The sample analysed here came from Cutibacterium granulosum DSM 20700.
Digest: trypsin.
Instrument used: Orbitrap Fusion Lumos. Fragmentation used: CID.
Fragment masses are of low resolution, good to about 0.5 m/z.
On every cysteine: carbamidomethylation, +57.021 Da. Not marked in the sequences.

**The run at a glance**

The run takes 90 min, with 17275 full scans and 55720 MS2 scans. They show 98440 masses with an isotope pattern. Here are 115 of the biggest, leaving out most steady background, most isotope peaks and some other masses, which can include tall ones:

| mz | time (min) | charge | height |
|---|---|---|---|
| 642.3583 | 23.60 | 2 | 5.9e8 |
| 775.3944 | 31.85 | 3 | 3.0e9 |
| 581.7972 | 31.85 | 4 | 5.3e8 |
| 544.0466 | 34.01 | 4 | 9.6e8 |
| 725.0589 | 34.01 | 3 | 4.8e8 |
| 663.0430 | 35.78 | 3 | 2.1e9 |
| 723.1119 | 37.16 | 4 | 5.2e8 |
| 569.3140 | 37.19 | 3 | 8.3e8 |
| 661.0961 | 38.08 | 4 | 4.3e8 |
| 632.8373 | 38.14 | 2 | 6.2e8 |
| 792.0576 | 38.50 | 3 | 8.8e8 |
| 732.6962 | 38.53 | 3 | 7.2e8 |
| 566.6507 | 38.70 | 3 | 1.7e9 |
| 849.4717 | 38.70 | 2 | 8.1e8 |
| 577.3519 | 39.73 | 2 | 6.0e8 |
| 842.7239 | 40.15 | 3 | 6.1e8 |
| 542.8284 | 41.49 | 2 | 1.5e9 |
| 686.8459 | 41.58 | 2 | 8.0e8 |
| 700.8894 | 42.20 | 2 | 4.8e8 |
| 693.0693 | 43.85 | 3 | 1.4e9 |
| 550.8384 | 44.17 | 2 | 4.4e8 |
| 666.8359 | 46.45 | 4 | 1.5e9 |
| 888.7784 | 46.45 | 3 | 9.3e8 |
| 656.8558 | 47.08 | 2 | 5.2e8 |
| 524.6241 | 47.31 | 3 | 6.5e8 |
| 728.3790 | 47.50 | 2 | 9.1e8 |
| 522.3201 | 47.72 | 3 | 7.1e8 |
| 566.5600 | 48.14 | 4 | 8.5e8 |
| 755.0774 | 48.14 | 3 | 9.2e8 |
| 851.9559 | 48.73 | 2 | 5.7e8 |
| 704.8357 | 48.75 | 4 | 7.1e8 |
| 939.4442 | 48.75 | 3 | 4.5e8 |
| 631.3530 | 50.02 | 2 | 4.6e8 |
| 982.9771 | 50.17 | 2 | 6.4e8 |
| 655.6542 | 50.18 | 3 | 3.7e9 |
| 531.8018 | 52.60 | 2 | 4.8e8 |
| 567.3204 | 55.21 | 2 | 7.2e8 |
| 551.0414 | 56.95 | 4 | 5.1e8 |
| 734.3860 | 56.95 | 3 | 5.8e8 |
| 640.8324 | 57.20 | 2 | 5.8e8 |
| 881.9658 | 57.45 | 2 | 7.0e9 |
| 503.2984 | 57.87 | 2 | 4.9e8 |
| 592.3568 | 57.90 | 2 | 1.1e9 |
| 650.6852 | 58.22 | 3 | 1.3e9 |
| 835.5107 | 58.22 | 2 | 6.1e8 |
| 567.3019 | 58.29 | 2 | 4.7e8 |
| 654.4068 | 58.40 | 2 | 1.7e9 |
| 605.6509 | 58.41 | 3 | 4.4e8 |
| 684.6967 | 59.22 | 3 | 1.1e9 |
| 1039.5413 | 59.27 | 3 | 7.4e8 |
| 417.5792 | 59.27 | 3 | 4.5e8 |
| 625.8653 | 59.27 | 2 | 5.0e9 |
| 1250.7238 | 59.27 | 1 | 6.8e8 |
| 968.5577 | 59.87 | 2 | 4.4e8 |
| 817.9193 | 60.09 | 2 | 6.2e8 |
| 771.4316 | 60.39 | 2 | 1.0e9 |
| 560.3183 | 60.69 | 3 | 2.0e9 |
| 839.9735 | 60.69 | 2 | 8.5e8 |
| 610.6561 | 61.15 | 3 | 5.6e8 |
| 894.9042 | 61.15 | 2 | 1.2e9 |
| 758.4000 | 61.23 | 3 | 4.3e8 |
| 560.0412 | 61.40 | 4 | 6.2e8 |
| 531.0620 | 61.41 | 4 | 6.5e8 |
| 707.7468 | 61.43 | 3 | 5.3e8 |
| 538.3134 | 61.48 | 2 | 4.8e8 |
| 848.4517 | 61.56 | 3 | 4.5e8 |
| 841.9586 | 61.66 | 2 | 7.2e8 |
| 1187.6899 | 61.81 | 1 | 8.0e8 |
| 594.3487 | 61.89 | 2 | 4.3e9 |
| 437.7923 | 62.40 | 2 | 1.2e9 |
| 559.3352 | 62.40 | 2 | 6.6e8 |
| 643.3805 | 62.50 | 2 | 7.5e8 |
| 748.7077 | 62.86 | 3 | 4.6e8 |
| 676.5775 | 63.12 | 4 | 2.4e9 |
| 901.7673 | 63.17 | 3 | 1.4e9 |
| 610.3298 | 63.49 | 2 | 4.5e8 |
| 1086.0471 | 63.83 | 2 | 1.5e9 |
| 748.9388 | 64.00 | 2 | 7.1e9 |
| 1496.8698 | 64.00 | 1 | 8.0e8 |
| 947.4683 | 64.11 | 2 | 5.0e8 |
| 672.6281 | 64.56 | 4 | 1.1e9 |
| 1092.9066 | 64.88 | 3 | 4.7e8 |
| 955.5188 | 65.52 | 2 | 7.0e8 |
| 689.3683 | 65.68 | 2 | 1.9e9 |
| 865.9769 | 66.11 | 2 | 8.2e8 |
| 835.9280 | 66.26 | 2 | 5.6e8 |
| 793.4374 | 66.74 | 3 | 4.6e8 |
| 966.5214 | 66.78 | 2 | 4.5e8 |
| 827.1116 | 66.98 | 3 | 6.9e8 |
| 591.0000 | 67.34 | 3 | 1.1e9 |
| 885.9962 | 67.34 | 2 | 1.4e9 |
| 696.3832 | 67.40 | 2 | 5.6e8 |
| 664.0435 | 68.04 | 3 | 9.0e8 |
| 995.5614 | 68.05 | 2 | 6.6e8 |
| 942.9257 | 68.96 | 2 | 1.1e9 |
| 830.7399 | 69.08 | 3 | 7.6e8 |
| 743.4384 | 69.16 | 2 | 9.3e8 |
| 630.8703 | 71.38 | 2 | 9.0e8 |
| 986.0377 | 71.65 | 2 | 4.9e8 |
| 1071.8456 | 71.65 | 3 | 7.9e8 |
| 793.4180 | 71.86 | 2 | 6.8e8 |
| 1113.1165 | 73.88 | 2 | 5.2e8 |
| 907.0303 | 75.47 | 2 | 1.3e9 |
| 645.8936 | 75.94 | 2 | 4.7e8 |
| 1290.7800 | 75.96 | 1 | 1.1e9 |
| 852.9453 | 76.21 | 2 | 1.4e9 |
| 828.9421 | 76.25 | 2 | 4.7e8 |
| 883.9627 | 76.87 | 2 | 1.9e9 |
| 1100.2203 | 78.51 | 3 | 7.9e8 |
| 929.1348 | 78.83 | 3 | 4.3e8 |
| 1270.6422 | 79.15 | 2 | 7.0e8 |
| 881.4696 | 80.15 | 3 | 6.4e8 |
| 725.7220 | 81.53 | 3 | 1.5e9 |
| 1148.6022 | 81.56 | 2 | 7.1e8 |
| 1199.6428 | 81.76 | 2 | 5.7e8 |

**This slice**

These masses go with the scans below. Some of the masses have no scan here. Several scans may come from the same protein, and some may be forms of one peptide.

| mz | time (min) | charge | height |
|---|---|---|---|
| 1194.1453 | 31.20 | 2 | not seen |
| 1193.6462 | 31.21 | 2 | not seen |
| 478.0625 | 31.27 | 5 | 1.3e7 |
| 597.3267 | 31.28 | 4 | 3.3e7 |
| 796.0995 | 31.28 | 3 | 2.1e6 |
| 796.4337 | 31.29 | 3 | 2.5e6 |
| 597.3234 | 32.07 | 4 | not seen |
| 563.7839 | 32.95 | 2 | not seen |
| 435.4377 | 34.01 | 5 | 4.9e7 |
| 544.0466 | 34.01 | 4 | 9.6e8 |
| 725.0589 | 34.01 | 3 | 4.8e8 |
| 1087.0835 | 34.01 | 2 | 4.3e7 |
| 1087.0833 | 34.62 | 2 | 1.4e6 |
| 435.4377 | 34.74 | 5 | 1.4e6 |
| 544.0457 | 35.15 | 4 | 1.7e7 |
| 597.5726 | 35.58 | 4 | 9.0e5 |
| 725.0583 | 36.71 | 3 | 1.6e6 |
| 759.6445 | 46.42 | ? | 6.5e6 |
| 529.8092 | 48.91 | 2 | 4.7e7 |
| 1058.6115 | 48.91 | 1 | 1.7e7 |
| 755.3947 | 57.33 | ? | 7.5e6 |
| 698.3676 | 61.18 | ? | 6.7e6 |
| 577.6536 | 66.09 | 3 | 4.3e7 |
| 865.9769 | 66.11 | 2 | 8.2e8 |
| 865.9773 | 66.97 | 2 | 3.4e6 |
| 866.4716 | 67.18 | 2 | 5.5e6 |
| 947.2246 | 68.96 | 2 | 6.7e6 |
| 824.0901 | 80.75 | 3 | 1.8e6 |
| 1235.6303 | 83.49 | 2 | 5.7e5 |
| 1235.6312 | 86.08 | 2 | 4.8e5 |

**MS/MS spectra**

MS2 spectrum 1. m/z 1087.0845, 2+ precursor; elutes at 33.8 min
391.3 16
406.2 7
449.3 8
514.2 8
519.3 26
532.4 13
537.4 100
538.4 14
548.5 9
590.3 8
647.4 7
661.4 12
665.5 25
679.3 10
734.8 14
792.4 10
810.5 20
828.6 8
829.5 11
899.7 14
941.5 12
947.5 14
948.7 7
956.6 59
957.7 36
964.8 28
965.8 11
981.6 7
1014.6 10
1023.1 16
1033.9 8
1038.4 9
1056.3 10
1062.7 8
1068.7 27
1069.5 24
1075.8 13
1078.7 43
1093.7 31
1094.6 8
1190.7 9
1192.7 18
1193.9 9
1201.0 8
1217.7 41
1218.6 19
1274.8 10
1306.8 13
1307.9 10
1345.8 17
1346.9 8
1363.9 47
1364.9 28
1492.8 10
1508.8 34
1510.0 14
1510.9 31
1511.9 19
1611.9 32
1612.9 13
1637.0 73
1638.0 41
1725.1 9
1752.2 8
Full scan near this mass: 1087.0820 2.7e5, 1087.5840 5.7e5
Annotated peaks: 537.4 [y(5)], 1637.0 [b(15)], 956.6 [y(9)], 1363.9 [y(13)], 1217.7 [b(11)], 1638.0 [b(15) isotope], 957.7 [y(9) isotope], 1508.8 [b(14)], 1611.9 [y(15)], 1510.9 [y(14)], 1093.7 [y(10)], 1364.9 [y(13) isotope], 964.8 [b(18)++], 519.3 [y(5)-H2O], 665.5 [y(6)], 810.5 [b(7)], 1218.6 [b(11) isotope], 1511.9 [y(14) isotope], 1192.7 [y(11)], 1345.8 [b(13)], 538.4 [y(5) isotope], 1510.0 [b(14) isotope], 899.7 [y(8)], 1612.9 [y(15) isotope], 1306.8 [y(12)], 1274.8 [b(12)], 1307.9 [y(12) isotope], 1725.1 [y(16)], 1193.9 [y(11) isotope], 1094.6 [y(10) isotope], 828.6 [y(7)], 1346.9 [b(13) isotope], 1062.7 [b(10)-H2O], 449.3 [b(4)], 647.4 [y(6)-H2O], 981.6 [b(9)]
Call: YITALTFGNVHGAYKPGHVK, firm, 99%
From: Fructose-bisphosphate aldolase (H641_04568, U1GFN0)

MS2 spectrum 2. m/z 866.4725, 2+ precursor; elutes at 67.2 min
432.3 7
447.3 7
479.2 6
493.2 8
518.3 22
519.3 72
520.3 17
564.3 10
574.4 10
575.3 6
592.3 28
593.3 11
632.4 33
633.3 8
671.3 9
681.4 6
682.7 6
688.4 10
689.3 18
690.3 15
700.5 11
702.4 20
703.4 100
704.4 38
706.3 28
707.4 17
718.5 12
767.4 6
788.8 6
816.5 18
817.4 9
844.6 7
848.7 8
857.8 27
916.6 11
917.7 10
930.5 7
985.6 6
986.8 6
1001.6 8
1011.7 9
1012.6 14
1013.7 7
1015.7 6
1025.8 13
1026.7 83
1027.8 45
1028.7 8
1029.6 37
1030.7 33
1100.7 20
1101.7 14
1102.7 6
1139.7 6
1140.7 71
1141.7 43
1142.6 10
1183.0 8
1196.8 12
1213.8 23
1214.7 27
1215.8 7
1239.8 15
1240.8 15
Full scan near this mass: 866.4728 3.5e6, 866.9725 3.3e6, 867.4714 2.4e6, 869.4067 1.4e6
Annotated peaks: 703.4 [y(6)], 1026.7 [y(9)], 519.3 [y(4)], 1140.7 [y(10)], 1027.8 [y(9) isotope], 1141.7 [y(10) isotope], 704.4 [y(6) isotope], 1029.6 [b(9)], 632.4 [y(5)], 592.3 [b(5)], 706.3 [b(6)], 857.8 [p-H2O++], 1213.8 [b(11)], 1100.7 [b(10)], 689.3 [b(6)-NH3], 816.5 [y(7)], 520.3 [y(4) isotope], 1239.8 [y(11)], 1101.7 [b(10) isotope], 1012.6 [b(9)-NH3], 916.6 [b(8)], 593.3 [b(5) isotope], 688.4 [b(6)-H2O], 574.4 [b(5)-H2O], 564.3 [a(5)], 817.4 [y(7) isotope], 493.2 [b(4)], 1001.6 [a(9)], 633.3 [y(5) isotope], 1013.7 [b(9)-NH3 isotope], 432.3 [y(3)]
Call: LDTYVNPLIAISQQ[+0.9840]R, tentative, 50%; alternatively LDTYVNPLIAISQ[+0.9840]QR, tentative, 45%
From: Fructose-bisphosphate aldolase (H641_04568, U1GFN0)

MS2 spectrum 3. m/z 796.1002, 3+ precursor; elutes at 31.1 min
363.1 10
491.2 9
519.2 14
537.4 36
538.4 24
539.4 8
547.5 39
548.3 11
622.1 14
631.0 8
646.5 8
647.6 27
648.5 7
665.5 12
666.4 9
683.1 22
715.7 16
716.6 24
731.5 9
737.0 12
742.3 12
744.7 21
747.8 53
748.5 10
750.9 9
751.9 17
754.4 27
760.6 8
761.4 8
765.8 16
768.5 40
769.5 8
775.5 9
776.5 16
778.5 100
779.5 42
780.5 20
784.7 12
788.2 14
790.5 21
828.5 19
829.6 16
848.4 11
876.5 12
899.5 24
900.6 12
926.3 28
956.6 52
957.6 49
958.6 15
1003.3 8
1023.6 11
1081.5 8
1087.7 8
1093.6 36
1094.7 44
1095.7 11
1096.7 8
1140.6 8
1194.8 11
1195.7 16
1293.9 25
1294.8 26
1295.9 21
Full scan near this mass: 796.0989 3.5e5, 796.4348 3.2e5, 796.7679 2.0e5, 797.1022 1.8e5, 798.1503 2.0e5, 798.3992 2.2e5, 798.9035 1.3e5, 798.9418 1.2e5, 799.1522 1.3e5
Compared with scan 1, the neutral mass is about 213.12 Da heavier. Recurring here: scan 1's y(5), y(6), y(7), y(8), y(9) and y(10). Moved by the same mass: that scan's b(7) to 1023.6 (b(9) here), b(9) to 1194.8 (b(11) here).
Annotated peaks: 747.8 [b(21)+++], 956.6 [y(9)], 547.5 [y(10)++], 537.4 [y(5)], 1093.6 [y(10)], 647.6 [b(12)++], 899.5 [y(8)], 744.7 [b(14)++], 828.5 [y(7)], 900.6 [y(8) isotope], 876.5 [b(8)], 665.5 [y(6)], 1194.8 [b(11)], 1023.6 [b(9)], 775.5 [b(7)]
Call: GRYITALTFGNVHGAYKPGHVK, good, 90%
From: Fructose-bisphosphate aldolase (H641_04568, U1GFN0)

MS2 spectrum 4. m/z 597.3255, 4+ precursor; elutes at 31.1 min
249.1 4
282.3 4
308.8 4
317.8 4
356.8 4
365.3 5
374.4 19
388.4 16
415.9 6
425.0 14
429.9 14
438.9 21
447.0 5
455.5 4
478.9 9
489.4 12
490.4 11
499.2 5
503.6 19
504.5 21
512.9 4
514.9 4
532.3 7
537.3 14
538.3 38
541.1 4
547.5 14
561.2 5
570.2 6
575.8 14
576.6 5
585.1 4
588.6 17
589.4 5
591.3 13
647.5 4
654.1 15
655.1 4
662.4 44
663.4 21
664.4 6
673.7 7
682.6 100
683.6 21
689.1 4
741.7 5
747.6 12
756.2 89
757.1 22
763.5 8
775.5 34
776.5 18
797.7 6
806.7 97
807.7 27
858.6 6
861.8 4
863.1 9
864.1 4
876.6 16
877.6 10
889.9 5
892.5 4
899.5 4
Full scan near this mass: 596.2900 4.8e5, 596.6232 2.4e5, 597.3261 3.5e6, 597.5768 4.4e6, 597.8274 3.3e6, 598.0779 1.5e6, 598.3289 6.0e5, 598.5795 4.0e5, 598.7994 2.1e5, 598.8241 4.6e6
Same neutral mass as scan 3, at another charge and at about the same time. The peaks in common include scan 3's b(7), b(8), y(5), y(8) and y(10)++.
Annotated peaks: 682.6 [y(13)++], 806.7 [y(15)++], 756.2 [y(14)++], 662.4 [b(6)], 538.3 [y(15)+++], 775.5 [b(7)], 663.4 [b(6) isotope], 438.9 [b(8)++], 504.5 [y(14)+++], 776.5 [b(7) isotope], 876.6 [b(8)], 388.4 [b(7)++], 654.1 [y(12)++], 547.5 [y(10)++], 575.8 [y(16)+++], 537.3 [y(5)], 591.3 [b(5)], 877.6 [b(8) isotope], 863.1 [y(16)++], 478.9 [y(9)++], 858.6 [b(8)-H2O], 899.5 [y(8)]
Call: GRYITALTFGNVHGAYKPGHVK, firm, 99%
From: Fructose-bisphosphate aldolase (H641_04568, U1GFN0)

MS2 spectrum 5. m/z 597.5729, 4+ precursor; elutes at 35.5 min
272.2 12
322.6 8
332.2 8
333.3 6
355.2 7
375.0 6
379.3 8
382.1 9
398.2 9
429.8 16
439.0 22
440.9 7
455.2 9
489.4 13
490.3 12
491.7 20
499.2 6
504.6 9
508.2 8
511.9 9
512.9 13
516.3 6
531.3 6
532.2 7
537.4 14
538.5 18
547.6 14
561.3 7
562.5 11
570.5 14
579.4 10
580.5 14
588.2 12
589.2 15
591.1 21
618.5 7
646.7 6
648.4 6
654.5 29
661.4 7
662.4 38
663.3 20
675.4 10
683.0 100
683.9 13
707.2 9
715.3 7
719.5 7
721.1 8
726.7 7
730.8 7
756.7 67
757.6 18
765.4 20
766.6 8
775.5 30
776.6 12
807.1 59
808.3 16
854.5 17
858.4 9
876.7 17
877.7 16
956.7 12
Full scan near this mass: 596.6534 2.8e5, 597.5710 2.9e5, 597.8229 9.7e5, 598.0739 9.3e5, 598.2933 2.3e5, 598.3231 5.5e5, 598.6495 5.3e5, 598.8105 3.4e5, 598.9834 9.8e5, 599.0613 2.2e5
Compared with scan 3, this peptide measures about 0.98 Da heavier. Shared peaks include that scan's b(7), b(8), y(5), y(9) and y(10)++.
Annotated peaks: 683.0 [y(13)++], 756.7 [y(14)++], 807.1 [y(15)++], 662.4 [b(6)], 775.5 [b(7)], 654.5 [y(12)++], 439.0 [b(8)++], 663.3 [b(6) isotope], 876.7 [b(8)], 537.4 [y(5)], 547.6 [y(10)++], 776.6 [b(7) isotope], 956.7 [y(9)], 858.4 [b(8)-H2O]
Call: GRYITALTFGN[+0.9840]VHGAYKPGHVK, good, 90%
From: Fructose-bisphosphate aldolase (H641_04568, U1GFN0)

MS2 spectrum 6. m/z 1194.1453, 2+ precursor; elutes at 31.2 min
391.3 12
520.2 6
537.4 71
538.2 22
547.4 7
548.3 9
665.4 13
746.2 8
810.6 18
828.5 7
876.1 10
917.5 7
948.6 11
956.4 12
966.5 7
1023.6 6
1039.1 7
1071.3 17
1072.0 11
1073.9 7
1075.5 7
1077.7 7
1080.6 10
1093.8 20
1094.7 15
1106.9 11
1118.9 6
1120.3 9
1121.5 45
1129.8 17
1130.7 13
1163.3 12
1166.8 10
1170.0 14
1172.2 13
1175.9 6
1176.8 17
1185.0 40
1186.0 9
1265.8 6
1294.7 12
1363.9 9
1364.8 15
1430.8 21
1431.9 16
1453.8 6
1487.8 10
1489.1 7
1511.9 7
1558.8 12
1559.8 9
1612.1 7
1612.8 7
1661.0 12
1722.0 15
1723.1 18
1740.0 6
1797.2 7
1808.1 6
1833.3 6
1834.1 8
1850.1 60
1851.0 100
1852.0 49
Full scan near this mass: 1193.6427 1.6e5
Against scan 3, the neutral mass is about 1.00 Da heavier. Recurring here: scan 3's b(9), y(5), y(6), y(7), y(9) and y(10).
Annotated peaks: 1851.0 [b(17)], 537.4 [y(5)], 1852.0 [b(17) isotope], 1121.5 [b(21)++], 1185.0 [p-H2O++], 538.2 [y(5) isotope], 1093.8 [y(10)], 1723.1 [b(16)], 810.6 [y(7)-H2O], 1364.8 [y(13)], 1094.7 [y(10) isotope], 665.4 [y(6)], 1294.7 [b(12)], 956.4 [y(9)], 1080.6 [b(10)], 828.5 [y(7)], 1797.2 [y(17)], 1511.9 [y(14)], 1075.5 [y(10)-H2O], 1489.1 [b(14)], 1612.8 [y(15)], 1175.9 [y(11)-NH3], 1023.6 [b(9)]
Call: GRYITALTFGN[+0.9840]VHGAYKPGHVK, good, 85%; alternatively GRYITALTFGNVHGAYKPGHVK selected as M+1, speculative, 5%
From: Fructose-bisphosphate aldolase (H641_04568, U1GFN0)

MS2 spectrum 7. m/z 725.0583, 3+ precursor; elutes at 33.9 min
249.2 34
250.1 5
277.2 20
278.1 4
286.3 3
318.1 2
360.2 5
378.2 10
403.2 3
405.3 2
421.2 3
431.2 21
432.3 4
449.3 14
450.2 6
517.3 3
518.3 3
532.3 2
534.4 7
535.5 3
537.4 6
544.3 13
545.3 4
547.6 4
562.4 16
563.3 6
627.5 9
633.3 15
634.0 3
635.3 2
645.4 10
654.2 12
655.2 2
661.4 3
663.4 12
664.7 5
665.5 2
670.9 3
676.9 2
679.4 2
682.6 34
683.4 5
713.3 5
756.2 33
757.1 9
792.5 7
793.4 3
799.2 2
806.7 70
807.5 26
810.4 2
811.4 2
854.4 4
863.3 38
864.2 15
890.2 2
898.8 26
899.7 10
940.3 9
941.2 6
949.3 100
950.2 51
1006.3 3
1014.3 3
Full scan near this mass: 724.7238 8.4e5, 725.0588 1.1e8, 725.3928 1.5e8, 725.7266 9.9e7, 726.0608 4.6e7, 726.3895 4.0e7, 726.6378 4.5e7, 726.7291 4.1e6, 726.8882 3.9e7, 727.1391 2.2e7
The same neutral mass as scan 1, at another charge and at about the same time. Recurring here: that scan's b(4), y(5) and y(6).
Annotated peaks: 949.3 [y(18)++], 806.7 [y(15)++], 863.3 [y(16)++], 249.2 [a(2)], 682.6 [y(13)++], 756.2 [y(14)++], 898.8 [y(17)++], 431.2 [b(4)-H2O], 277.2 [b(2)], 562.4 [b(5)], 633.3 [y(18)+++], 449.3 [b(4)], 544.3 [b(5)-H2O], 654.2 [y(12)++], 663.4 [b(6)], 378.2 [b(3)], 645.4 [b(6)-H2O], 792.5 [b(7)-H2O], 534.4 [a(5)], 563.3 [b(5) isotope], 537.4 [y(5)], 360.2 [b(3)-H2O], 545.3 [b(5)-H2O isotope], 432.3 [b(4)-H2O isotope], 547.6 [y(10)++], 793.4 [b(7)-H2O isotope], 665.5 [y(6)]
Call: YITALTFGNVHGAYKPGHVK, firm, 99%
From: Fructose-bisphosphate aldolase (H641_04568, U1GFN0)

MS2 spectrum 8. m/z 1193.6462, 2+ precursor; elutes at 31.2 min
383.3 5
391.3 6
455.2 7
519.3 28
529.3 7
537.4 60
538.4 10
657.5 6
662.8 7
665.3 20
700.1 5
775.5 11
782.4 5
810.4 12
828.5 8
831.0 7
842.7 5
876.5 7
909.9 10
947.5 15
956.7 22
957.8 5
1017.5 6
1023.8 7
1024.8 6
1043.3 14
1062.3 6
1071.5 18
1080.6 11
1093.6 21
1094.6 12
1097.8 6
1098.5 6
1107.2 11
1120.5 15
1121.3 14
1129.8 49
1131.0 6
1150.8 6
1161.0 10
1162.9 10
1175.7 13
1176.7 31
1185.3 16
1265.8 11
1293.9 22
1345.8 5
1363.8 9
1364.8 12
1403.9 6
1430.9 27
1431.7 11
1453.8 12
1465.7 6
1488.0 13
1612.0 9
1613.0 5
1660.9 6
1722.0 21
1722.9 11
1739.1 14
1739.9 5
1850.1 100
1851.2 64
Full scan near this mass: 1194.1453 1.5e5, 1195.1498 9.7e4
Same neutral mass as scan 3, in a different charge state and at about the same time. Shared peaks include scan 3's b(7), b(8), b(9), y(5), y(7), y(9) and y(10).
Annotated peaks: 1850.1 [b(17)], 1851.2 [b(17) isotope], 537.4 [y(5)], 1176.7 [b(11)-H2O], 519.3 [y(5)-H2O], 1430.9 [b(13)], 1293.9 [b(12)], 956.7 [y(9)], 1722.0 [b(16)], 1093.6 [y(10)], 1488.0 [b(14)], 1175.7 [y(11)-NH3], 1094.6 [y(10) isotope], 1722.9 [b(16) isotope], 1265.8 [a(12)], 1080.6 [b(10)], 775.5 [b(7)], 538.4 [y(5) isotope], 1612.0 [y(15)], 1363.8 [y(13)], 828.5 [y(7)], 876.5 [b(8)], 1023.8 [b(9)], 957.8 [y(9) isotope], 1345.8 [y(13)-H2O], 1613.0 [y(15) isotope], 383.3 [y(3)]
Call: GRYITALTFGNVHGAYKPGHVK, firm, 99%
From: Fructose-bisphosphate aldolase (H641_04568, U1GFN0)

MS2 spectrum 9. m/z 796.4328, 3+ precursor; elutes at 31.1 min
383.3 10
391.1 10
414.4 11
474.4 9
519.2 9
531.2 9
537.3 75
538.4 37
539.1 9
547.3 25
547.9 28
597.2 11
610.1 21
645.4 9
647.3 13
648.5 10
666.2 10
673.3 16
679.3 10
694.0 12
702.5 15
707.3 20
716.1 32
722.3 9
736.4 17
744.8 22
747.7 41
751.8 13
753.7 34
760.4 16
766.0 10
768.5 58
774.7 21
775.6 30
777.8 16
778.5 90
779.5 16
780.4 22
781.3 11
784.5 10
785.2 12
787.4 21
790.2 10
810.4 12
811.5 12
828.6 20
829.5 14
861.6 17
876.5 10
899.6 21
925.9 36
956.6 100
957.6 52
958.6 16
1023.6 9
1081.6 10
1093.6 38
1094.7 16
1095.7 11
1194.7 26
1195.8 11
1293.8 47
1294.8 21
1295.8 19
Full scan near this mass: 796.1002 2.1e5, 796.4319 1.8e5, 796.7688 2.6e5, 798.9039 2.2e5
Annotated peaks: 956.6 [y(9)], 537.3 [y(5)], 957.6 [y(9) isotope], 1293.8 [b(12)], 747.7 [b(21)+++], 1093.6 [y(10)], 925.9 [b(17)++], 716.1 [b(13)++], 775.6 [b(7)], 1194.7 [b(11)], 744.8 [b(14)++], 899.6 [y(8)], 1294.8 [b(12) isotope], 828.6 [y(7)], 861.6 [b(16)++], 1094.7 [y(10) isotope], 1195.8 [b(11) isotope], 597.2 [y(11)++], 790.2 [p-H2O+++], 876.5 [b(8)], 383.3 [y(3)], 1023.6 [b(9)]
Call: GRYITALTFGNVHGAYKPGHVK selected as M+1, firm, 98%
From: Fructose-bisphosphate aldolase (H641_04568, U1GFN0)

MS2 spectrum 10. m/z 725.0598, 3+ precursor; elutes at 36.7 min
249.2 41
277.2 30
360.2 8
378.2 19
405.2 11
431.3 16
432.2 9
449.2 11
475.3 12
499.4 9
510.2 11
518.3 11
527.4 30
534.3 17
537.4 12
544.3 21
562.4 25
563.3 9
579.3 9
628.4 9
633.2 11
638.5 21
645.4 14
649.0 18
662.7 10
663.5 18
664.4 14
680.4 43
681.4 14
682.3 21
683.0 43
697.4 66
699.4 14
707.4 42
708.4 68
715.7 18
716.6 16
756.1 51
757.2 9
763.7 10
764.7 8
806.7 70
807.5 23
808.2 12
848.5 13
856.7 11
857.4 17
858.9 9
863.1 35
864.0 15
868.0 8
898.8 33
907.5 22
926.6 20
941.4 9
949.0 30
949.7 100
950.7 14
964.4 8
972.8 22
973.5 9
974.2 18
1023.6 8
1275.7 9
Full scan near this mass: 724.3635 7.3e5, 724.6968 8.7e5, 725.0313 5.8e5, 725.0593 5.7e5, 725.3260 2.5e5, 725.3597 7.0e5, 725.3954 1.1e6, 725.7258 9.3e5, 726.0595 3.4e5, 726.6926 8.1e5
Same precursor as scan 7, but 3 min later. The peaks in common include that scan's y(5), y(13)++, y(14)++, y(15)++, y(16)++, y(17)++, y(18)++ and y(18)+++.
Annotated peaks: 806.7 [y(15)++], 756.1 [y(14)++], 249.2 [a(2)], 863.1 [y(16)++], 898.8 [y(17)++], 949.0 [y(18)++], 277.2 [b(2)], 562.4 [b(5)], 544.3 [b(5)-H2O], 682.3 [y(13)++], 378.2 [b(3)], 663.5 [b(6)], 431.3 [b(4)-H2O], 645.4 [b(6)-H2O or y(12)-NH3++], 537.4 [y(5)], 449.2 [b(4)], 633.2 [y(18)+++], 563.3 [b(5) isotope], 360.2 [b(3)-H2O], 964.4 [b(18)++ or b(9)-NH3]
Call: YITALTFGNVHGAYKPGHVK, good, 90%
From: Fructose-bisphosphate aldolase (H641_04568, U1GFN0)

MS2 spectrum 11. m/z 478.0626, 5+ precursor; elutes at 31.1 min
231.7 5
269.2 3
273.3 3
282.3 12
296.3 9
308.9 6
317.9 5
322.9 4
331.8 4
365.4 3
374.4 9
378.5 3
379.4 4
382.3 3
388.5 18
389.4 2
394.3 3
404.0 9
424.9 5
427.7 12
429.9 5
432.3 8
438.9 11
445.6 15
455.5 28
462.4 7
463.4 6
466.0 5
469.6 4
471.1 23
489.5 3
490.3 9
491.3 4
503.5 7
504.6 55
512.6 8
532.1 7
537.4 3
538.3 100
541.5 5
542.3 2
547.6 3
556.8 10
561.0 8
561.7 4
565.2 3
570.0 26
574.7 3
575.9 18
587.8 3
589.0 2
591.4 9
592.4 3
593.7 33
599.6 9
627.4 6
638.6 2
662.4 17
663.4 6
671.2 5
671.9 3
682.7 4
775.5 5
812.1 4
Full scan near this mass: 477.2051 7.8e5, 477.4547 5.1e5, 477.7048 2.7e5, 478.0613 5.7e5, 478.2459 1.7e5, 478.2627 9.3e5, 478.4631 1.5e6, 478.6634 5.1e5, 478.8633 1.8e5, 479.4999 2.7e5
The same neutral mass as scan 4, at another charge and at about the same time. The peaks in common include scan 4's b(6), b(7), b(7)++, b(8)++, y(5), y(14)+++, y(15)+++ and y(16)+++.
Annotated peaks: 538.3 [y(15)+++], 504.6 [y(14)+++], 455.5 [y(13)+++], 575.9 [y(16)+++], 388.5 [b(7)++], 662.4 [b(6)], 438.9 [b(8)++], 591.4 [b(5)], 599.6 [y(17)+++], 490.3 [b(4)], 296.3 [b(5)++], 663.4 [b(6) isotope], 775.5 [b(7)], 491.3 [b(4) isotope], 592.4 [b(5) isotope], 537.4 [y(5)]
Call: GRYITALTFGNVHGAYKPGHVK, good, 90%
From: Fructose-bisphosphate aldolase (H641_04568, U1GFN0)

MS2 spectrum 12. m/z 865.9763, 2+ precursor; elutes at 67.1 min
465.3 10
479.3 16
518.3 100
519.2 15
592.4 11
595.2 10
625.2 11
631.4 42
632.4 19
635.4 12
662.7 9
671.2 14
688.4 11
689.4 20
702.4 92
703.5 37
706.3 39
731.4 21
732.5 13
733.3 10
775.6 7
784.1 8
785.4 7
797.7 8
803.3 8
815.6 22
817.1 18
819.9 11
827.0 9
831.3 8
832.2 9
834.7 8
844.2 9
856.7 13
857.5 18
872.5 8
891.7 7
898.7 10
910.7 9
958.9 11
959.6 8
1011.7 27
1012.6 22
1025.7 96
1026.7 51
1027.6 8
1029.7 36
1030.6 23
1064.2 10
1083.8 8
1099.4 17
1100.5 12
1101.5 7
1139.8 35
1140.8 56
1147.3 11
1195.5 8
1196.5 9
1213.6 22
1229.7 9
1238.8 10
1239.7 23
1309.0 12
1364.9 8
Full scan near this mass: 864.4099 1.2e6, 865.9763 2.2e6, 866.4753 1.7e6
Annotated peaks: 518.3 [y(4)], 1025.7 [y(9)], 702.4 [y(6)], 1026.7 [y(9) isotope], 631.4 [y(5)], 706.3 [b(6)], 703.5 [y(6) isotope], 1029.7 [b(9)], 1139.8 [y(10)], 1011.7 [b(9)-H2O], 1030.6 [b(9) isotope], 1213.6 [b(11)], 815.6 [y(7)], 689.4 [b(6)-NH3], 632.4 [y(5) isotope], 519.2 [y(4) isotope], 592.4 [b(5)], 688.4 [b(6)-H2O], 465.3 [a(4)], 1238.8 [y(11)], 803.3 [b(7)], 785.4 [b(7)-H2O], 775.6 [a(7)]
Call: LDTYVNPLIAISQQR, firm, 99%
From: Fructose-bisphosphate aldolase (H641_04568, U1GFN0)

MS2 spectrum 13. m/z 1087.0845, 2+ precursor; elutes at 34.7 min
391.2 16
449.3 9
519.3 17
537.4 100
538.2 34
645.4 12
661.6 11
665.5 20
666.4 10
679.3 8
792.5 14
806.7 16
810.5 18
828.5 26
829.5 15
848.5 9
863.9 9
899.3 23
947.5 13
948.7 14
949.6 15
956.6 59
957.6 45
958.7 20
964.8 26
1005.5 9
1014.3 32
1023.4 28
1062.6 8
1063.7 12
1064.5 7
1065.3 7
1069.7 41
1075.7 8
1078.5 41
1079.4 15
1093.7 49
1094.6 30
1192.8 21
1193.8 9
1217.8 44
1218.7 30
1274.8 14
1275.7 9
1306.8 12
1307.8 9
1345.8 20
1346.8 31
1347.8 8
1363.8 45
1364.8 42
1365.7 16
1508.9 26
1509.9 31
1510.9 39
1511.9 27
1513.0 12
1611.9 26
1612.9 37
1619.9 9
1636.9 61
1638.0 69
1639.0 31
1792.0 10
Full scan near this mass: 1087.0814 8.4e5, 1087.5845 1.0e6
The same precursor as scan 1. Shared peaks include that scan's y(7), y(9), y(10), y(11), y(12), y(13), y(14) and y(15).
Annotated peaks: 537.4 [y(5)], 1638.0 [b(15) isotope], 1636.9 [b(15)], 956.6 [y(9)], 1093.7 [y(10)], 957.6 [y(9) isotope], 1363.8 [y(13)], 1217.8 [b(11)], 1364.8 [y(13) isotope], 1078.5 [p-H2O++], 1510.9 [y(14)], 538.2 [y(5) isotope], 1014.3 [b(19)++], 1346.8 [y(13)-NH3], 1218.7 [b(11) isotope], 1094.6 [y(10) isotope], 1511.9 [y(14) isotope], 1508.9 [b(14)], 1611.9 [y(15)], 828.5 [y(7)], 964.8 [b(18)++], 1192.8 [y(11)], 665.5 [y(6)], 1345.8 [b(13)], 810.5 [b(7)], 519.3 [y(5)-H2O], 806.7 [y(15)++], 829.5 [y(7) isotope], 1274.8 [b(12)], 792.5 [b(7)-H2O], 1306.8 [y(12)], 1063.7 [b(10)-NH3], 645.4 [b(6)-H2O], 666.4 [y(6) isotope], 1619.9 [b(15)-NH3], 449.3 [b(4)], 1307.8 [y(12) isotope], 1193.8 [y(11) isotope], 1275.7 [b(12) isotope], 1347.8 [y(13)-NH3 isotope], 1062.6 [b(10)-H2O], 1075.7 [y(10)-H2O], 1064.5 [b(10)-NH3 isotope]
Call: YITALTFGNVHGAYKPGHVK, firm, 99%
From: Fructose-bisphosphate aldolase (H641_04568, U1GFN0)

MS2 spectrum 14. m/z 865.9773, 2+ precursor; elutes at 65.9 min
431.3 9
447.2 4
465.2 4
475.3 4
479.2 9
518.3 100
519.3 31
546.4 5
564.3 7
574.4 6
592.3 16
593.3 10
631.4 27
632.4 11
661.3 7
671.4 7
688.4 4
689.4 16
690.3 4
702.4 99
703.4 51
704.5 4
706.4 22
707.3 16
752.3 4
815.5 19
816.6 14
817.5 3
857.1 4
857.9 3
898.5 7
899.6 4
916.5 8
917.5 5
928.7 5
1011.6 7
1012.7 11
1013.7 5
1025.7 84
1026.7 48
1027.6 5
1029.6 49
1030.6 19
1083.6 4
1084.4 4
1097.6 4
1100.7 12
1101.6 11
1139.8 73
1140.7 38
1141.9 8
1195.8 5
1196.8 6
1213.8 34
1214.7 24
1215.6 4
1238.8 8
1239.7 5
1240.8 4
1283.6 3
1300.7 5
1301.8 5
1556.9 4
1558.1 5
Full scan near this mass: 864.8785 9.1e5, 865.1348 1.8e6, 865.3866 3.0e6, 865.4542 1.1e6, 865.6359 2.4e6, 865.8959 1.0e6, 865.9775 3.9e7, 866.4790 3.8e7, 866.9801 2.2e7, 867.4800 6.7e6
The same precursor as scan 12. Recurring here: scan 12's b(11), y(4), y(5), y(6), y(7), y(9), y(10) and y(11).
Annotated peaks: 518.3 [y(4)], 702.4 [y(6)], 1025.7 [y(9)], 1139.8 [y(10)], 703.4 [y(6) isotope], 1029.6 [b(9)], 1026.7 [y(9) isotope], 1140.7 [y(10) isotope], 1213.8 [b(11)], 519.3 [y(4) isotope], 631.4 [y(5)], 1214.7 [b(11) isotope], 706.4 [b(6)], 1030.6 [b(9) isotope], 815.5 [y(7)], 592.3 [b(5)], 689.4 [b(6)-NH3], 1100.7 [b(10)], 632.4 [y(5) isotope], 431.3 [y(3)], 1238.8 [y(11)], 916.5 [b(8)], 564.3 [a(5)], 898.5 [b(8)-H2O], 1011.6 [b(9)-H2O], 1196.8 [b(11)-NH3], 574.4 [b(5)-H2O], 928.7 [y(8)], 917.5 [b(8) isotope], 1300.7 [b(12)], 1195.8 [b(11)-H2O], 1239.7 [y(11) isotope], 1083.6 [b(10)-NH3], 857.1 [p-H2O++], 465.2 [a(4)], 475.3 [b(4)-H2O], 690.3 [b(6)-NH3 isotope], 1556.9 [b(14)], 688.4 [b(6)-H2O], 1283.6 [b(12)-NH3]
Call: LDTYVNPLIAISQQR, firm, 99%
From: Fructose-bisphosphate aldolase (H641_04568, U1GFN0)

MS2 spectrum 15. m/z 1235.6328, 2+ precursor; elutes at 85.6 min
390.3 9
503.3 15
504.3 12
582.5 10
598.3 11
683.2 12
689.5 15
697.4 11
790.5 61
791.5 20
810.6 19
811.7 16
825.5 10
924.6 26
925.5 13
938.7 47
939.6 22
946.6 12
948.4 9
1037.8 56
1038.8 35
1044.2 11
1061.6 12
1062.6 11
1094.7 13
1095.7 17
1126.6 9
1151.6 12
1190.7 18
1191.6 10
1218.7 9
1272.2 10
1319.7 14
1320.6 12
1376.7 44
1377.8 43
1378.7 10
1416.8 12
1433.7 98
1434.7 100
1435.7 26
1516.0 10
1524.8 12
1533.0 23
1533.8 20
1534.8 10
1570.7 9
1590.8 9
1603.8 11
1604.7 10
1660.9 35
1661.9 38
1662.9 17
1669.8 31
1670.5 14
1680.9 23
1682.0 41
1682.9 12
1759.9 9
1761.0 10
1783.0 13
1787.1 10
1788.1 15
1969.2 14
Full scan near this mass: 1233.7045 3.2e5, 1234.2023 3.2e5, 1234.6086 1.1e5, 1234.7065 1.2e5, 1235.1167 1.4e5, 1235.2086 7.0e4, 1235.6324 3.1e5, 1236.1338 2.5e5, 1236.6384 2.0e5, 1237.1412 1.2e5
Annotated peaks: 1434.7 [y(14) isotope], 1433.7 [y(14)], 790.5 [y(7)], 1037.8 [b(10)], 938.7 [b(9)], 1376.7 [y(13)], 1377.8 [y(13) isotope], 1661.9 [y(17) isotope], 1038.8 [b(10) isotope], 1660.9 [y(17)], 1680.9 [b(17)], 1533.0 [y(15)], 939.6 [b(9) isotope], 1533.8 [y(15) isotope], 791.5 [y(7) isotope], 810.6 [b(7)], 1190.7 [y(11)], 503.3 [y(4)], 689.5 [y(6)], 1319.7 [y(12)], 1094.7 [b(11)], 946.6 [y(9)], 1061.6 [y(10)], 1416.8 [y(14)-NH3], 1320.6 [y(12) isotope], 1524.8 [b(15)], 1603.8 [y(16)], 582.5 [b(5)], 1761.0 [y(18) isotope], 1191.6 [y(11) isotope], 1604.7 [y(16) isotope], 390.3 [y(3)], 1759.9 [y(18)]
Call: IILEIEVGAVGGEEDGVTGEINEK, firm, 99%
From: Fructose-bisphosphate aldolase (H641_04568, U1GFN0)

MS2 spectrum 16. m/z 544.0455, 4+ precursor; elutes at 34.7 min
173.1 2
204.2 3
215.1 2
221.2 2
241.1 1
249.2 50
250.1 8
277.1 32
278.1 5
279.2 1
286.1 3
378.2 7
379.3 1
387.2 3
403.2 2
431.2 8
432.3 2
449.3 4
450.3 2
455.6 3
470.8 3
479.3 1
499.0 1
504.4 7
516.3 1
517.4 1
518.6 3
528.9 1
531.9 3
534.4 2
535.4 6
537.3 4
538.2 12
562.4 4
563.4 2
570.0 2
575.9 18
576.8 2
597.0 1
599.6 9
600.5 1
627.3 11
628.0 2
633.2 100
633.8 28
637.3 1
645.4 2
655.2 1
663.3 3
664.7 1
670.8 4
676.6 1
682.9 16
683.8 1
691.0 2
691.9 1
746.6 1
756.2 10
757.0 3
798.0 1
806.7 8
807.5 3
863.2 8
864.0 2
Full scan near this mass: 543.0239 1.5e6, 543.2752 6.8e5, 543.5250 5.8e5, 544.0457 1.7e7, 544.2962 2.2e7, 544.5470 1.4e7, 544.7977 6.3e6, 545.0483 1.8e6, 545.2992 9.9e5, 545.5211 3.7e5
The same neutral mass as scan 7, at another charge. Recurring here: scan 7's b(3), b(4), b(5), b(6), y(5), y(14)++, y(16)++ and y(18)+++.
Annotated peaks: 633.2 [y(18)+++], 249.2 [a(2)], 277.1 [b(2)], 575.9 [y(16)+++], 538.2 [y(15)+++], 756.2 [y(14)++], 599.6 [y(17)+++], 431.2 [b(4)-H2O], 863.2 [y(16)++], 378.2 [b(3)], 449.3 [b(4)], 537.3 [y(5)], 562.4 [b(5)], 663.3 [b(6)], 432.3 [b(4)-H2O isotope], 379.3 [b(3) isotope]
Call: YITALTFGNVHGAYKPGHVK, firm, 99%
From: Fructose-bisphosphate aldolase (H641_04568, U1GFN0)

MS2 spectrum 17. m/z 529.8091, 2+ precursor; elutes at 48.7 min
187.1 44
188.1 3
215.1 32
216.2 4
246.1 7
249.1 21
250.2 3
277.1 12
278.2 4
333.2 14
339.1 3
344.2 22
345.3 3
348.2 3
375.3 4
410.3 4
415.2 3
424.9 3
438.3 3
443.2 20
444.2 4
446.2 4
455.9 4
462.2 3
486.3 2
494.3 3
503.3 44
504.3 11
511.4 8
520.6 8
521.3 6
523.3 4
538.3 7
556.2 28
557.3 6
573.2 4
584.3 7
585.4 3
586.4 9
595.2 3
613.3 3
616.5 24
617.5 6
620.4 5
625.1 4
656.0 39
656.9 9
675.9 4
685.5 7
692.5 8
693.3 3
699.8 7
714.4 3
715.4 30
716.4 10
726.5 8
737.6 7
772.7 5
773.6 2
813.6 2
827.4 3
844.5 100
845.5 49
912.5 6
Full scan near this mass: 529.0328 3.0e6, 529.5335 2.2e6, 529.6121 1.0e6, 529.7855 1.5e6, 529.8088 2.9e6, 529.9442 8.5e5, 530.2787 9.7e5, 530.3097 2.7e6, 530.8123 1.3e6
Annotated peaks: 844.5 [y(8)], 845.5 [y(8) isotope], 503.3 [y(5)], 187.1 [a(2)], 215.1 [b(2)], 715.4 [y(7)], 556.2 [b(5)], 616.5 [y(6)], 344.2 [b(3)], 443.2 [b(4)], 333.2 [y(3)], 504.3 [y(5) isotope], 716.4 [y(7) isotope], 520.6 [p-H2O++], 726.5 [b(7)], 538.3 [b(5)-H2O], 912.5 [b(9)], 617.5 [y(6) isotope], 557.3 [b(5) isotope], 444.2 [b(4) isotope], 446.2 [y(4)], 415.2 [a(4)], 486.3 [y(5)-NH3]
Call: TLEVLGLGEK, firm, 99%
From: Fructose-bisphosphate aldolase (H641_04568, U1GFN0)

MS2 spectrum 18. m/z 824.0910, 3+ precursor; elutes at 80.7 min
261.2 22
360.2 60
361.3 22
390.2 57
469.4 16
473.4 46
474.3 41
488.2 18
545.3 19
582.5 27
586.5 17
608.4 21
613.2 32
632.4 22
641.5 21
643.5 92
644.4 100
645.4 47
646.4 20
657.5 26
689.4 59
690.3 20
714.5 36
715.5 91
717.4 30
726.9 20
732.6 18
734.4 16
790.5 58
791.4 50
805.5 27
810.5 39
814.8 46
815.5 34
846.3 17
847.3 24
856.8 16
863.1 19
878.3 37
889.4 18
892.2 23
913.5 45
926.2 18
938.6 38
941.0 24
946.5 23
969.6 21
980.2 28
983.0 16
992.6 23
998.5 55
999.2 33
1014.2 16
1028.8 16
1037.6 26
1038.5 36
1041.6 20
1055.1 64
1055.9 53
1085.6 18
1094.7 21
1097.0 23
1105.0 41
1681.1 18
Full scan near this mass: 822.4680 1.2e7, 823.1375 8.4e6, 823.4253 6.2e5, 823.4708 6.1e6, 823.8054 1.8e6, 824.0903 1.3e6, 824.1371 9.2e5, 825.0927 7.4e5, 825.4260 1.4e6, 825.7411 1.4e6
Same neutral mass as scan 15, at another charge, but 5 min earlier. Shared peaks include that scan's b(9), b(10), b(11), b(17), y(3), y(6), y(7) and y(9).
Annotated peaks: 689.4 [y(6)], 790.5 [y(7)], 390.2 [y(3)], 810.5 [b(7)], 938.6 [b(9)], 717.4 [y(14)++], 582.5 [b(5)], 1037.6 [b(10)], 992.6 [y(20)-H2O++], 946.5 [y(9)], 632.4 [y(5)], 1094.7 [b(11)], 690.3 [y(6) isotope], 1681.1 [b(17)], 889.4 [y(8)], 469.4 [b(4)]
Call: IILEIEVGAVGGEEDGVTGEINEK, firm, 99%
From: Fructose-bisphosphate aldolase (H641_04568, U1GFN0)

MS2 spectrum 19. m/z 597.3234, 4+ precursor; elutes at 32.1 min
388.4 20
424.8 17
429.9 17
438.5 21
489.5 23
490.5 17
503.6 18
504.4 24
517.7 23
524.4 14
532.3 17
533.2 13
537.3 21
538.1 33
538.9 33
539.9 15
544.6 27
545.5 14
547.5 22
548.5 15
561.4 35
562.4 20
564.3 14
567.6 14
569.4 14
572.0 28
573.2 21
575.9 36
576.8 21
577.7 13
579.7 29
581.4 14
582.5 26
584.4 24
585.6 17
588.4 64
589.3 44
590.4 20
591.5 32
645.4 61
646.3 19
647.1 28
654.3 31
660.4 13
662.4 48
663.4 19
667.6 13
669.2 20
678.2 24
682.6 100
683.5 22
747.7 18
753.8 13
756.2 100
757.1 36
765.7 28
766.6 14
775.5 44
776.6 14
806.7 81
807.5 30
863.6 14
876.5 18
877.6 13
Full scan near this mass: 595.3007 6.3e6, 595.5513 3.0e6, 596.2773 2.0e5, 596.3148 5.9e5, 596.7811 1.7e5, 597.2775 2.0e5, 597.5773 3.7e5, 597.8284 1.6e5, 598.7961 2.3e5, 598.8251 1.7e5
Same precursor as scan 4. The peaks in common include that scan's b(8), y(5), y(12)++, y(13)++, y(14)++, y(15)++, y(15)+++ and y(16)+++.
Annotated peaks: 682.6 [y(13)++], 756.2 [y(14)++], 806.7 [y(15)++], 662.4 [b(6)], 775.5 [b(7)], 575.9 [y(16)+++], 538.1 [y(15)+++], 591.5 [b(5)], 654.3 [y(12)++], 537.3 [y(5)], 388.4 [b(7)++], 663.4 [b(6) isotope], 876.5 [b(8)], 776.6 [b(7) isotope]
Call: GRYITALTFGNVHGAYKPGHVK, firm, 99%
From: Fructose-bisphosphate aldolase (H641_04568, U1GFN0)

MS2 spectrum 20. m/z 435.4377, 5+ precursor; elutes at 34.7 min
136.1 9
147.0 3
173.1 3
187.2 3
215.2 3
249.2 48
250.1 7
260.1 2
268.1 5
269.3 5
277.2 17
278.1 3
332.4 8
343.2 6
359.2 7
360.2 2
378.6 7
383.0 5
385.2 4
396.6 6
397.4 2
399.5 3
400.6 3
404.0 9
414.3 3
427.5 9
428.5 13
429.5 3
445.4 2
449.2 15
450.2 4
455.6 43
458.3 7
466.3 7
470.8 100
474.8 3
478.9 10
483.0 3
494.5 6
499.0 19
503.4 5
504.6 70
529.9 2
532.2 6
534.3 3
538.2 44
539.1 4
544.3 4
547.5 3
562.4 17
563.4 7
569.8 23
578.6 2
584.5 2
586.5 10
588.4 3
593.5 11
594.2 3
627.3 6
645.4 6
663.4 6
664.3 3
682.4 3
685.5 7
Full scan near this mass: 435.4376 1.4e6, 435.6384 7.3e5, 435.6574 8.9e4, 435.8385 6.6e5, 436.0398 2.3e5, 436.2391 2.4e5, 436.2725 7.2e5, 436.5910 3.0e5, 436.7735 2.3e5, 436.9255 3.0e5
Same neutral mass as scan 16, at another charge and at about the same time. Shared peaks include scan 16's b(2), b(4), b(5), b(6) and y(15)+++.
Annotated peaks: 504.6 [y(14)+++], 249.2 [a(2)], 538.2 [y(15)+++], 455.6 [y(13)+++], 277.2 [b(2)], 562.4 [b(5)], 449.2 [b(4)], 478.9 [y(9)++], 136.1 [immonium Y], 563.4 [b(5) isotope], 663.4 [b(6)], 450.2 [b(4) isotope], 664.3 [b(6) isotope]
Call: YITALTFGNVHGAYKPGHVK, firm, 99%
From: Fructose-bisphosphate aldolase (H641_04568, U1GFN0)

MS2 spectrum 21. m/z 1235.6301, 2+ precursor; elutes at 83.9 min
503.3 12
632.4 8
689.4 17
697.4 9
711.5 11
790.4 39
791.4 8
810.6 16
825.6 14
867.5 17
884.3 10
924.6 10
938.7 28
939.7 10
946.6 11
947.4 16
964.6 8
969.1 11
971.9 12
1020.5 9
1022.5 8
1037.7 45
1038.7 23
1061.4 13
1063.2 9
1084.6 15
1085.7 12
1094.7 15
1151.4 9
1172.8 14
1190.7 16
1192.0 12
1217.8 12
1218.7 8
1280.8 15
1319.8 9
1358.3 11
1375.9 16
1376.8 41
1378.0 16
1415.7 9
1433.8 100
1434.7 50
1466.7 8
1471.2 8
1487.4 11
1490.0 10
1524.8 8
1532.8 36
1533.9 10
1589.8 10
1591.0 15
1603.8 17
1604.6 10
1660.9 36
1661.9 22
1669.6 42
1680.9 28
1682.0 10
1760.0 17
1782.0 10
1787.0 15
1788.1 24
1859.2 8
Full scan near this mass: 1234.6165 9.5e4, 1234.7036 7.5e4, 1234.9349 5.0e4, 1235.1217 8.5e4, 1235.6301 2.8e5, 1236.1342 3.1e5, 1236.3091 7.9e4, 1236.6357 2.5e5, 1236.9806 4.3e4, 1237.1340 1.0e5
Same precursor as scan 15, but 2 min earlier. Shared peaks include scan 15's y(11), y(12), y(13), y(14), y(15), y(16), y(17) and y(18).
Annotated peaks: 1433.8 [y(14)], 1434.7 [y(14) isotope], 1037.7 [b(10)], 1376.8 [y(13)], 790.4 [y(7)], 1532.8 [y(15)], 1660.9 [y(17)], 1680.9 [b(17)], 938.7 [b(9)], 1038.7 [b(10) isotope], 1661.9 [y(17) isotope], 689.4 [y(6)], 1760.0 [y(18)], 867.5 [b(8)], 1603.8 [y(16)], 1190.7 [y(11)], 810.6 [b(7)], 1094.7 [b(11)], 1280.8 [b(13)], 503.3 [y(4)], 711.5 [b(6)], 946.6 [y(9)], 1533.9 [y(15) isotope], 939.7 [b(9) isotope], 1682.0 [b(17) isotope], 1782.0 [b(18)], 1319.8 [y(12)], 632.4 [y(5)], 1524.8 [b(15)], 791.4 [y(7) isotope]
Call: IILEIEVGAVGGEEDGVTGEINEK, firm, 99%
From: Fructose-bisphosphate aldolase (H641_04568, U1GFN0)

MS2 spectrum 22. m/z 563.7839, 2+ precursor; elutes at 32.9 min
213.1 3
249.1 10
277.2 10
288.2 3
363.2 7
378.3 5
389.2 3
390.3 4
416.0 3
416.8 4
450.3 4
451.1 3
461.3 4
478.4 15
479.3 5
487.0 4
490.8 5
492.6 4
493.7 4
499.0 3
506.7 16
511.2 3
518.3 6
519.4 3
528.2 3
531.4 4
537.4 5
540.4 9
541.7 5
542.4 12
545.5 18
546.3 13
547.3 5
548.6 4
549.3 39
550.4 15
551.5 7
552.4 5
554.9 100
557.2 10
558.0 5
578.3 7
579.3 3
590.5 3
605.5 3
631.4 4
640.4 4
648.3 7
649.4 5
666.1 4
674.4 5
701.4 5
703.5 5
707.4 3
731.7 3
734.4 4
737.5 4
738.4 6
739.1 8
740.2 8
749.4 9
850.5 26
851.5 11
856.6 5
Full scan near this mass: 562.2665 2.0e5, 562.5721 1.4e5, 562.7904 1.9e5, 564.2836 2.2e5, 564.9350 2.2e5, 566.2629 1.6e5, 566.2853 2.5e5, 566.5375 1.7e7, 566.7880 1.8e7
Annotated peaks: 554.9 [p-H2O++], 549.3 [y(5)], 850.5 [y(8)], 478.4 [y(4)], 550.4 [y(5) isotope], 851.5 [y(8) isotope], 249.1 [a(2)], 277.2 [b(2)], 749.4 [y(7)], 363.2 [y(3)], 578.3 [b(5)], 648.3 [y(6)], 378.3 [b(3)], 479.3 [b(4)], 288.2 [y(2)-H2O], 579.3 [b(5) isotope]
Call: LYTTVADGMR, firm, 99%
From: Fructose-bisphosphate aldolase (H641_04568, U1GFN0)

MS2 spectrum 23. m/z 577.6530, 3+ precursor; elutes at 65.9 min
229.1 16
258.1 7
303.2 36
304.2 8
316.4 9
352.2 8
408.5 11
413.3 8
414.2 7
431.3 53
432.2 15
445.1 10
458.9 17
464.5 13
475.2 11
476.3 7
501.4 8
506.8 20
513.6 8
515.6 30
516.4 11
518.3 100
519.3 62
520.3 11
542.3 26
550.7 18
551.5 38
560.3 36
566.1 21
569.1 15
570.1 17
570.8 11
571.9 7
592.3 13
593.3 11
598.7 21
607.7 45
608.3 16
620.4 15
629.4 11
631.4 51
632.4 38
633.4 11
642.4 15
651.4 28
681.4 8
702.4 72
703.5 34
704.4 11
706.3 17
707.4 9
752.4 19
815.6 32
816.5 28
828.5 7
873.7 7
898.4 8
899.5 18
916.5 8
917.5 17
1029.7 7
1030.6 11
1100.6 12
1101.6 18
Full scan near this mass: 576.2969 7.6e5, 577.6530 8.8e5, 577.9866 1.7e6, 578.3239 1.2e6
Same neutral mass as scan 12, in a different charge state. Recurring here: that scan's b(5), b(6), b(9), y(4), y(5), y(6) and y(7).
Annotated peaks: 518.3 [y(4)], 702.4 [y(6)], 431.3 [y(3)], 631.4 [y(5)], 607.7 [b(11)++], 303.2 [y(2)], 703.5 [y(6) isotope], 815.6 [y(7)], 515.6 [b(9)++], 752.4 [y(13)++], 706.3 [b(6)], 458.9 [b(8)++], 229.1 [b(2)], 432.2 [y(3) isotope], 592.3 [b(5)], 1100.6 [b(10)], 475.2 [b(4)-H2O], 570.8 [y(10)++], 408.5 [y(7)++], 316.4 [y(5)++], 707.4 [b(6) isotope], 413.3 [y(3)-H2O], 916.5 [b(8)], 513.6 [y(9)++], 898.4 [b(8)-H2O], 1029.7 [b(9)]
Call: LDTYVNPLIAISQQR, firm, 99%
From: Fructose-bisphosphate aldolase (H641_04568, U1GFN0)

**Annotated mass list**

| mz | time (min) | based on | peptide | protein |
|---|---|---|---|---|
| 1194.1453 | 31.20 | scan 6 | GRYITALTFGN[+0.9840]VHGAYKPGHVK | Fructose-bisphosphate aldolase (U1GFN0) |
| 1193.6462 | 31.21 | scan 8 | GRYITALTFGNVHGAYKPGHVK | Fructose-bisphosphate aldolase (U1GFN0) |
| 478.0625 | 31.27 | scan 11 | GRYITALTFGNVHGAYKPGHVK | Fructose-bisphosphate aldolase (U1GFN0) |
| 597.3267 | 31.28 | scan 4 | GRYITALTFGNVHGAYKPGHVK | Fructose-bisphosphate aldolase (U1GFN0) |
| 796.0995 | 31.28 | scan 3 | GRYITALTFGNVHGAYKPGHVK | Fructose-bisphosphate aldolase (U1GFN0) |
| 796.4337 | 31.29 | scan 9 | GRYITALTFGNVHGAYKPGHVK selected as M+1 | Fructose-bisphosphate aldolase (U1GFN0) |
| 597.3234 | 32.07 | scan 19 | GRYITALTFGNVHGAYKPGHVK | Fructose-bisphosphate aldolase (U1GFN0) |
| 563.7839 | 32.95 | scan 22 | LYTTVADGMR | Fructose-bisphosphate aldolase (U1GFN0) |
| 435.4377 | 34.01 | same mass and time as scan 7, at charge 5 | YITALTFGNVHGAYKPGHVK | Fructose-bisphosphate aldolase (U1GFN0) |
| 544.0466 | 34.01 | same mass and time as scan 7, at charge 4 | YITALTFGNVHGAYKPGHVK | Fructose-bisphosphate aldolase (U1GFN0) |
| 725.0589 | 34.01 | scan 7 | YITALTFGNVHGAYKPGHVK | Fructose-bisphosphate aldolase (U1GFN0) |
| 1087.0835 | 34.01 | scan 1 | YITALTFGNVHGAYKPGHVK | Fructose-bisphosphate aldolase (U1GFN0) |
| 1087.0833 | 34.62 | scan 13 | YITALTFGNVHGAYKPGHVK | Fructose-bisphosphate aldolase (U1GFN0) |
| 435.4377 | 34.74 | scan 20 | YITALTFGNVHGAYKPGHVK | Fructose-bisphosphate aldolase (U1GFN0) |
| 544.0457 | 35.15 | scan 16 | YITALTFGNVHGAYKPGHVK | Fructose-bisphosphate aldolase (U1GFN0) |
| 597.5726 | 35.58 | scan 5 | GRYITALTFGN[+0.9840]VHGAYKPGHVK | Fructose-bisphosphate aldolase (U1GFN0) |
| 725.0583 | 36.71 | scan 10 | YITALTFGNVHGAYKPGHVK | Fructose-bisphosphate aldolase (U1GFN0) |
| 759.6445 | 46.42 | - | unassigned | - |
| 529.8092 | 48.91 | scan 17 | TLEVLGLGEK | Fructose-bisphosphate aldolase (U1GFN0) |
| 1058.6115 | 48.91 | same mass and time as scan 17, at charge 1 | TLEVLGLGEK | Fructose-bisphosphate aldolase (U1GFN0) |
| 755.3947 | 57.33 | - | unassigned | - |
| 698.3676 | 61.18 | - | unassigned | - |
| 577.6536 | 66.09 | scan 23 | LDTYVNPLIAISQQR | Fructose-bisphosphate aldolase (U1GFN0) |
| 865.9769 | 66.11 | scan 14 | LDTYVNPLIAISQQR | Fructose-bisphosphate aldolase (U1GFN0) |
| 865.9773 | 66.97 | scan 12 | LDTYVNPLIAISQQR | Fructose-bisphosphate aldolase (U1GFN0) |
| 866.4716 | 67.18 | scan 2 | LDTYVNPLIAISQQ[+0.9840]R (site uncertain) | Fructose-bisphosphate aldolase (U1GFN0) |
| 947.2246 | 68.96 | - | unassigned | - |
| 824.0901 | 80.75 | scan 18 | IILEIEVGAVGGEEDGVTGEINEK | Fructose-bisphosphate aldolase (U1GFN0) |
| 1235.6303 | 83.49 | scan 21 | IILEIEVGAVGGEEDGVTGEINEK | Fructose-bisphosphate aldolase (U1GFN0) |
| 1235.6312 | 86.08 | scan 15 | IILEIEVGAVGGEEDGVTGEINEK | Fructose-bisphosphate aldolase (U1GFN0) |

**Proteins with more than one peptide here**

- Scans 1, 2, 3, 4, 5, 6, 7, 8, 9, 10, 11, 12, 13, 14, 15, 16, 17, 18, 19, 20, 21, 22 and 23: 6 peptides of Fructose-bisphosphate aldolase (H641_04568, U1GFN0). These scans cover residues 102-116 and 156-221 of its 341 residues.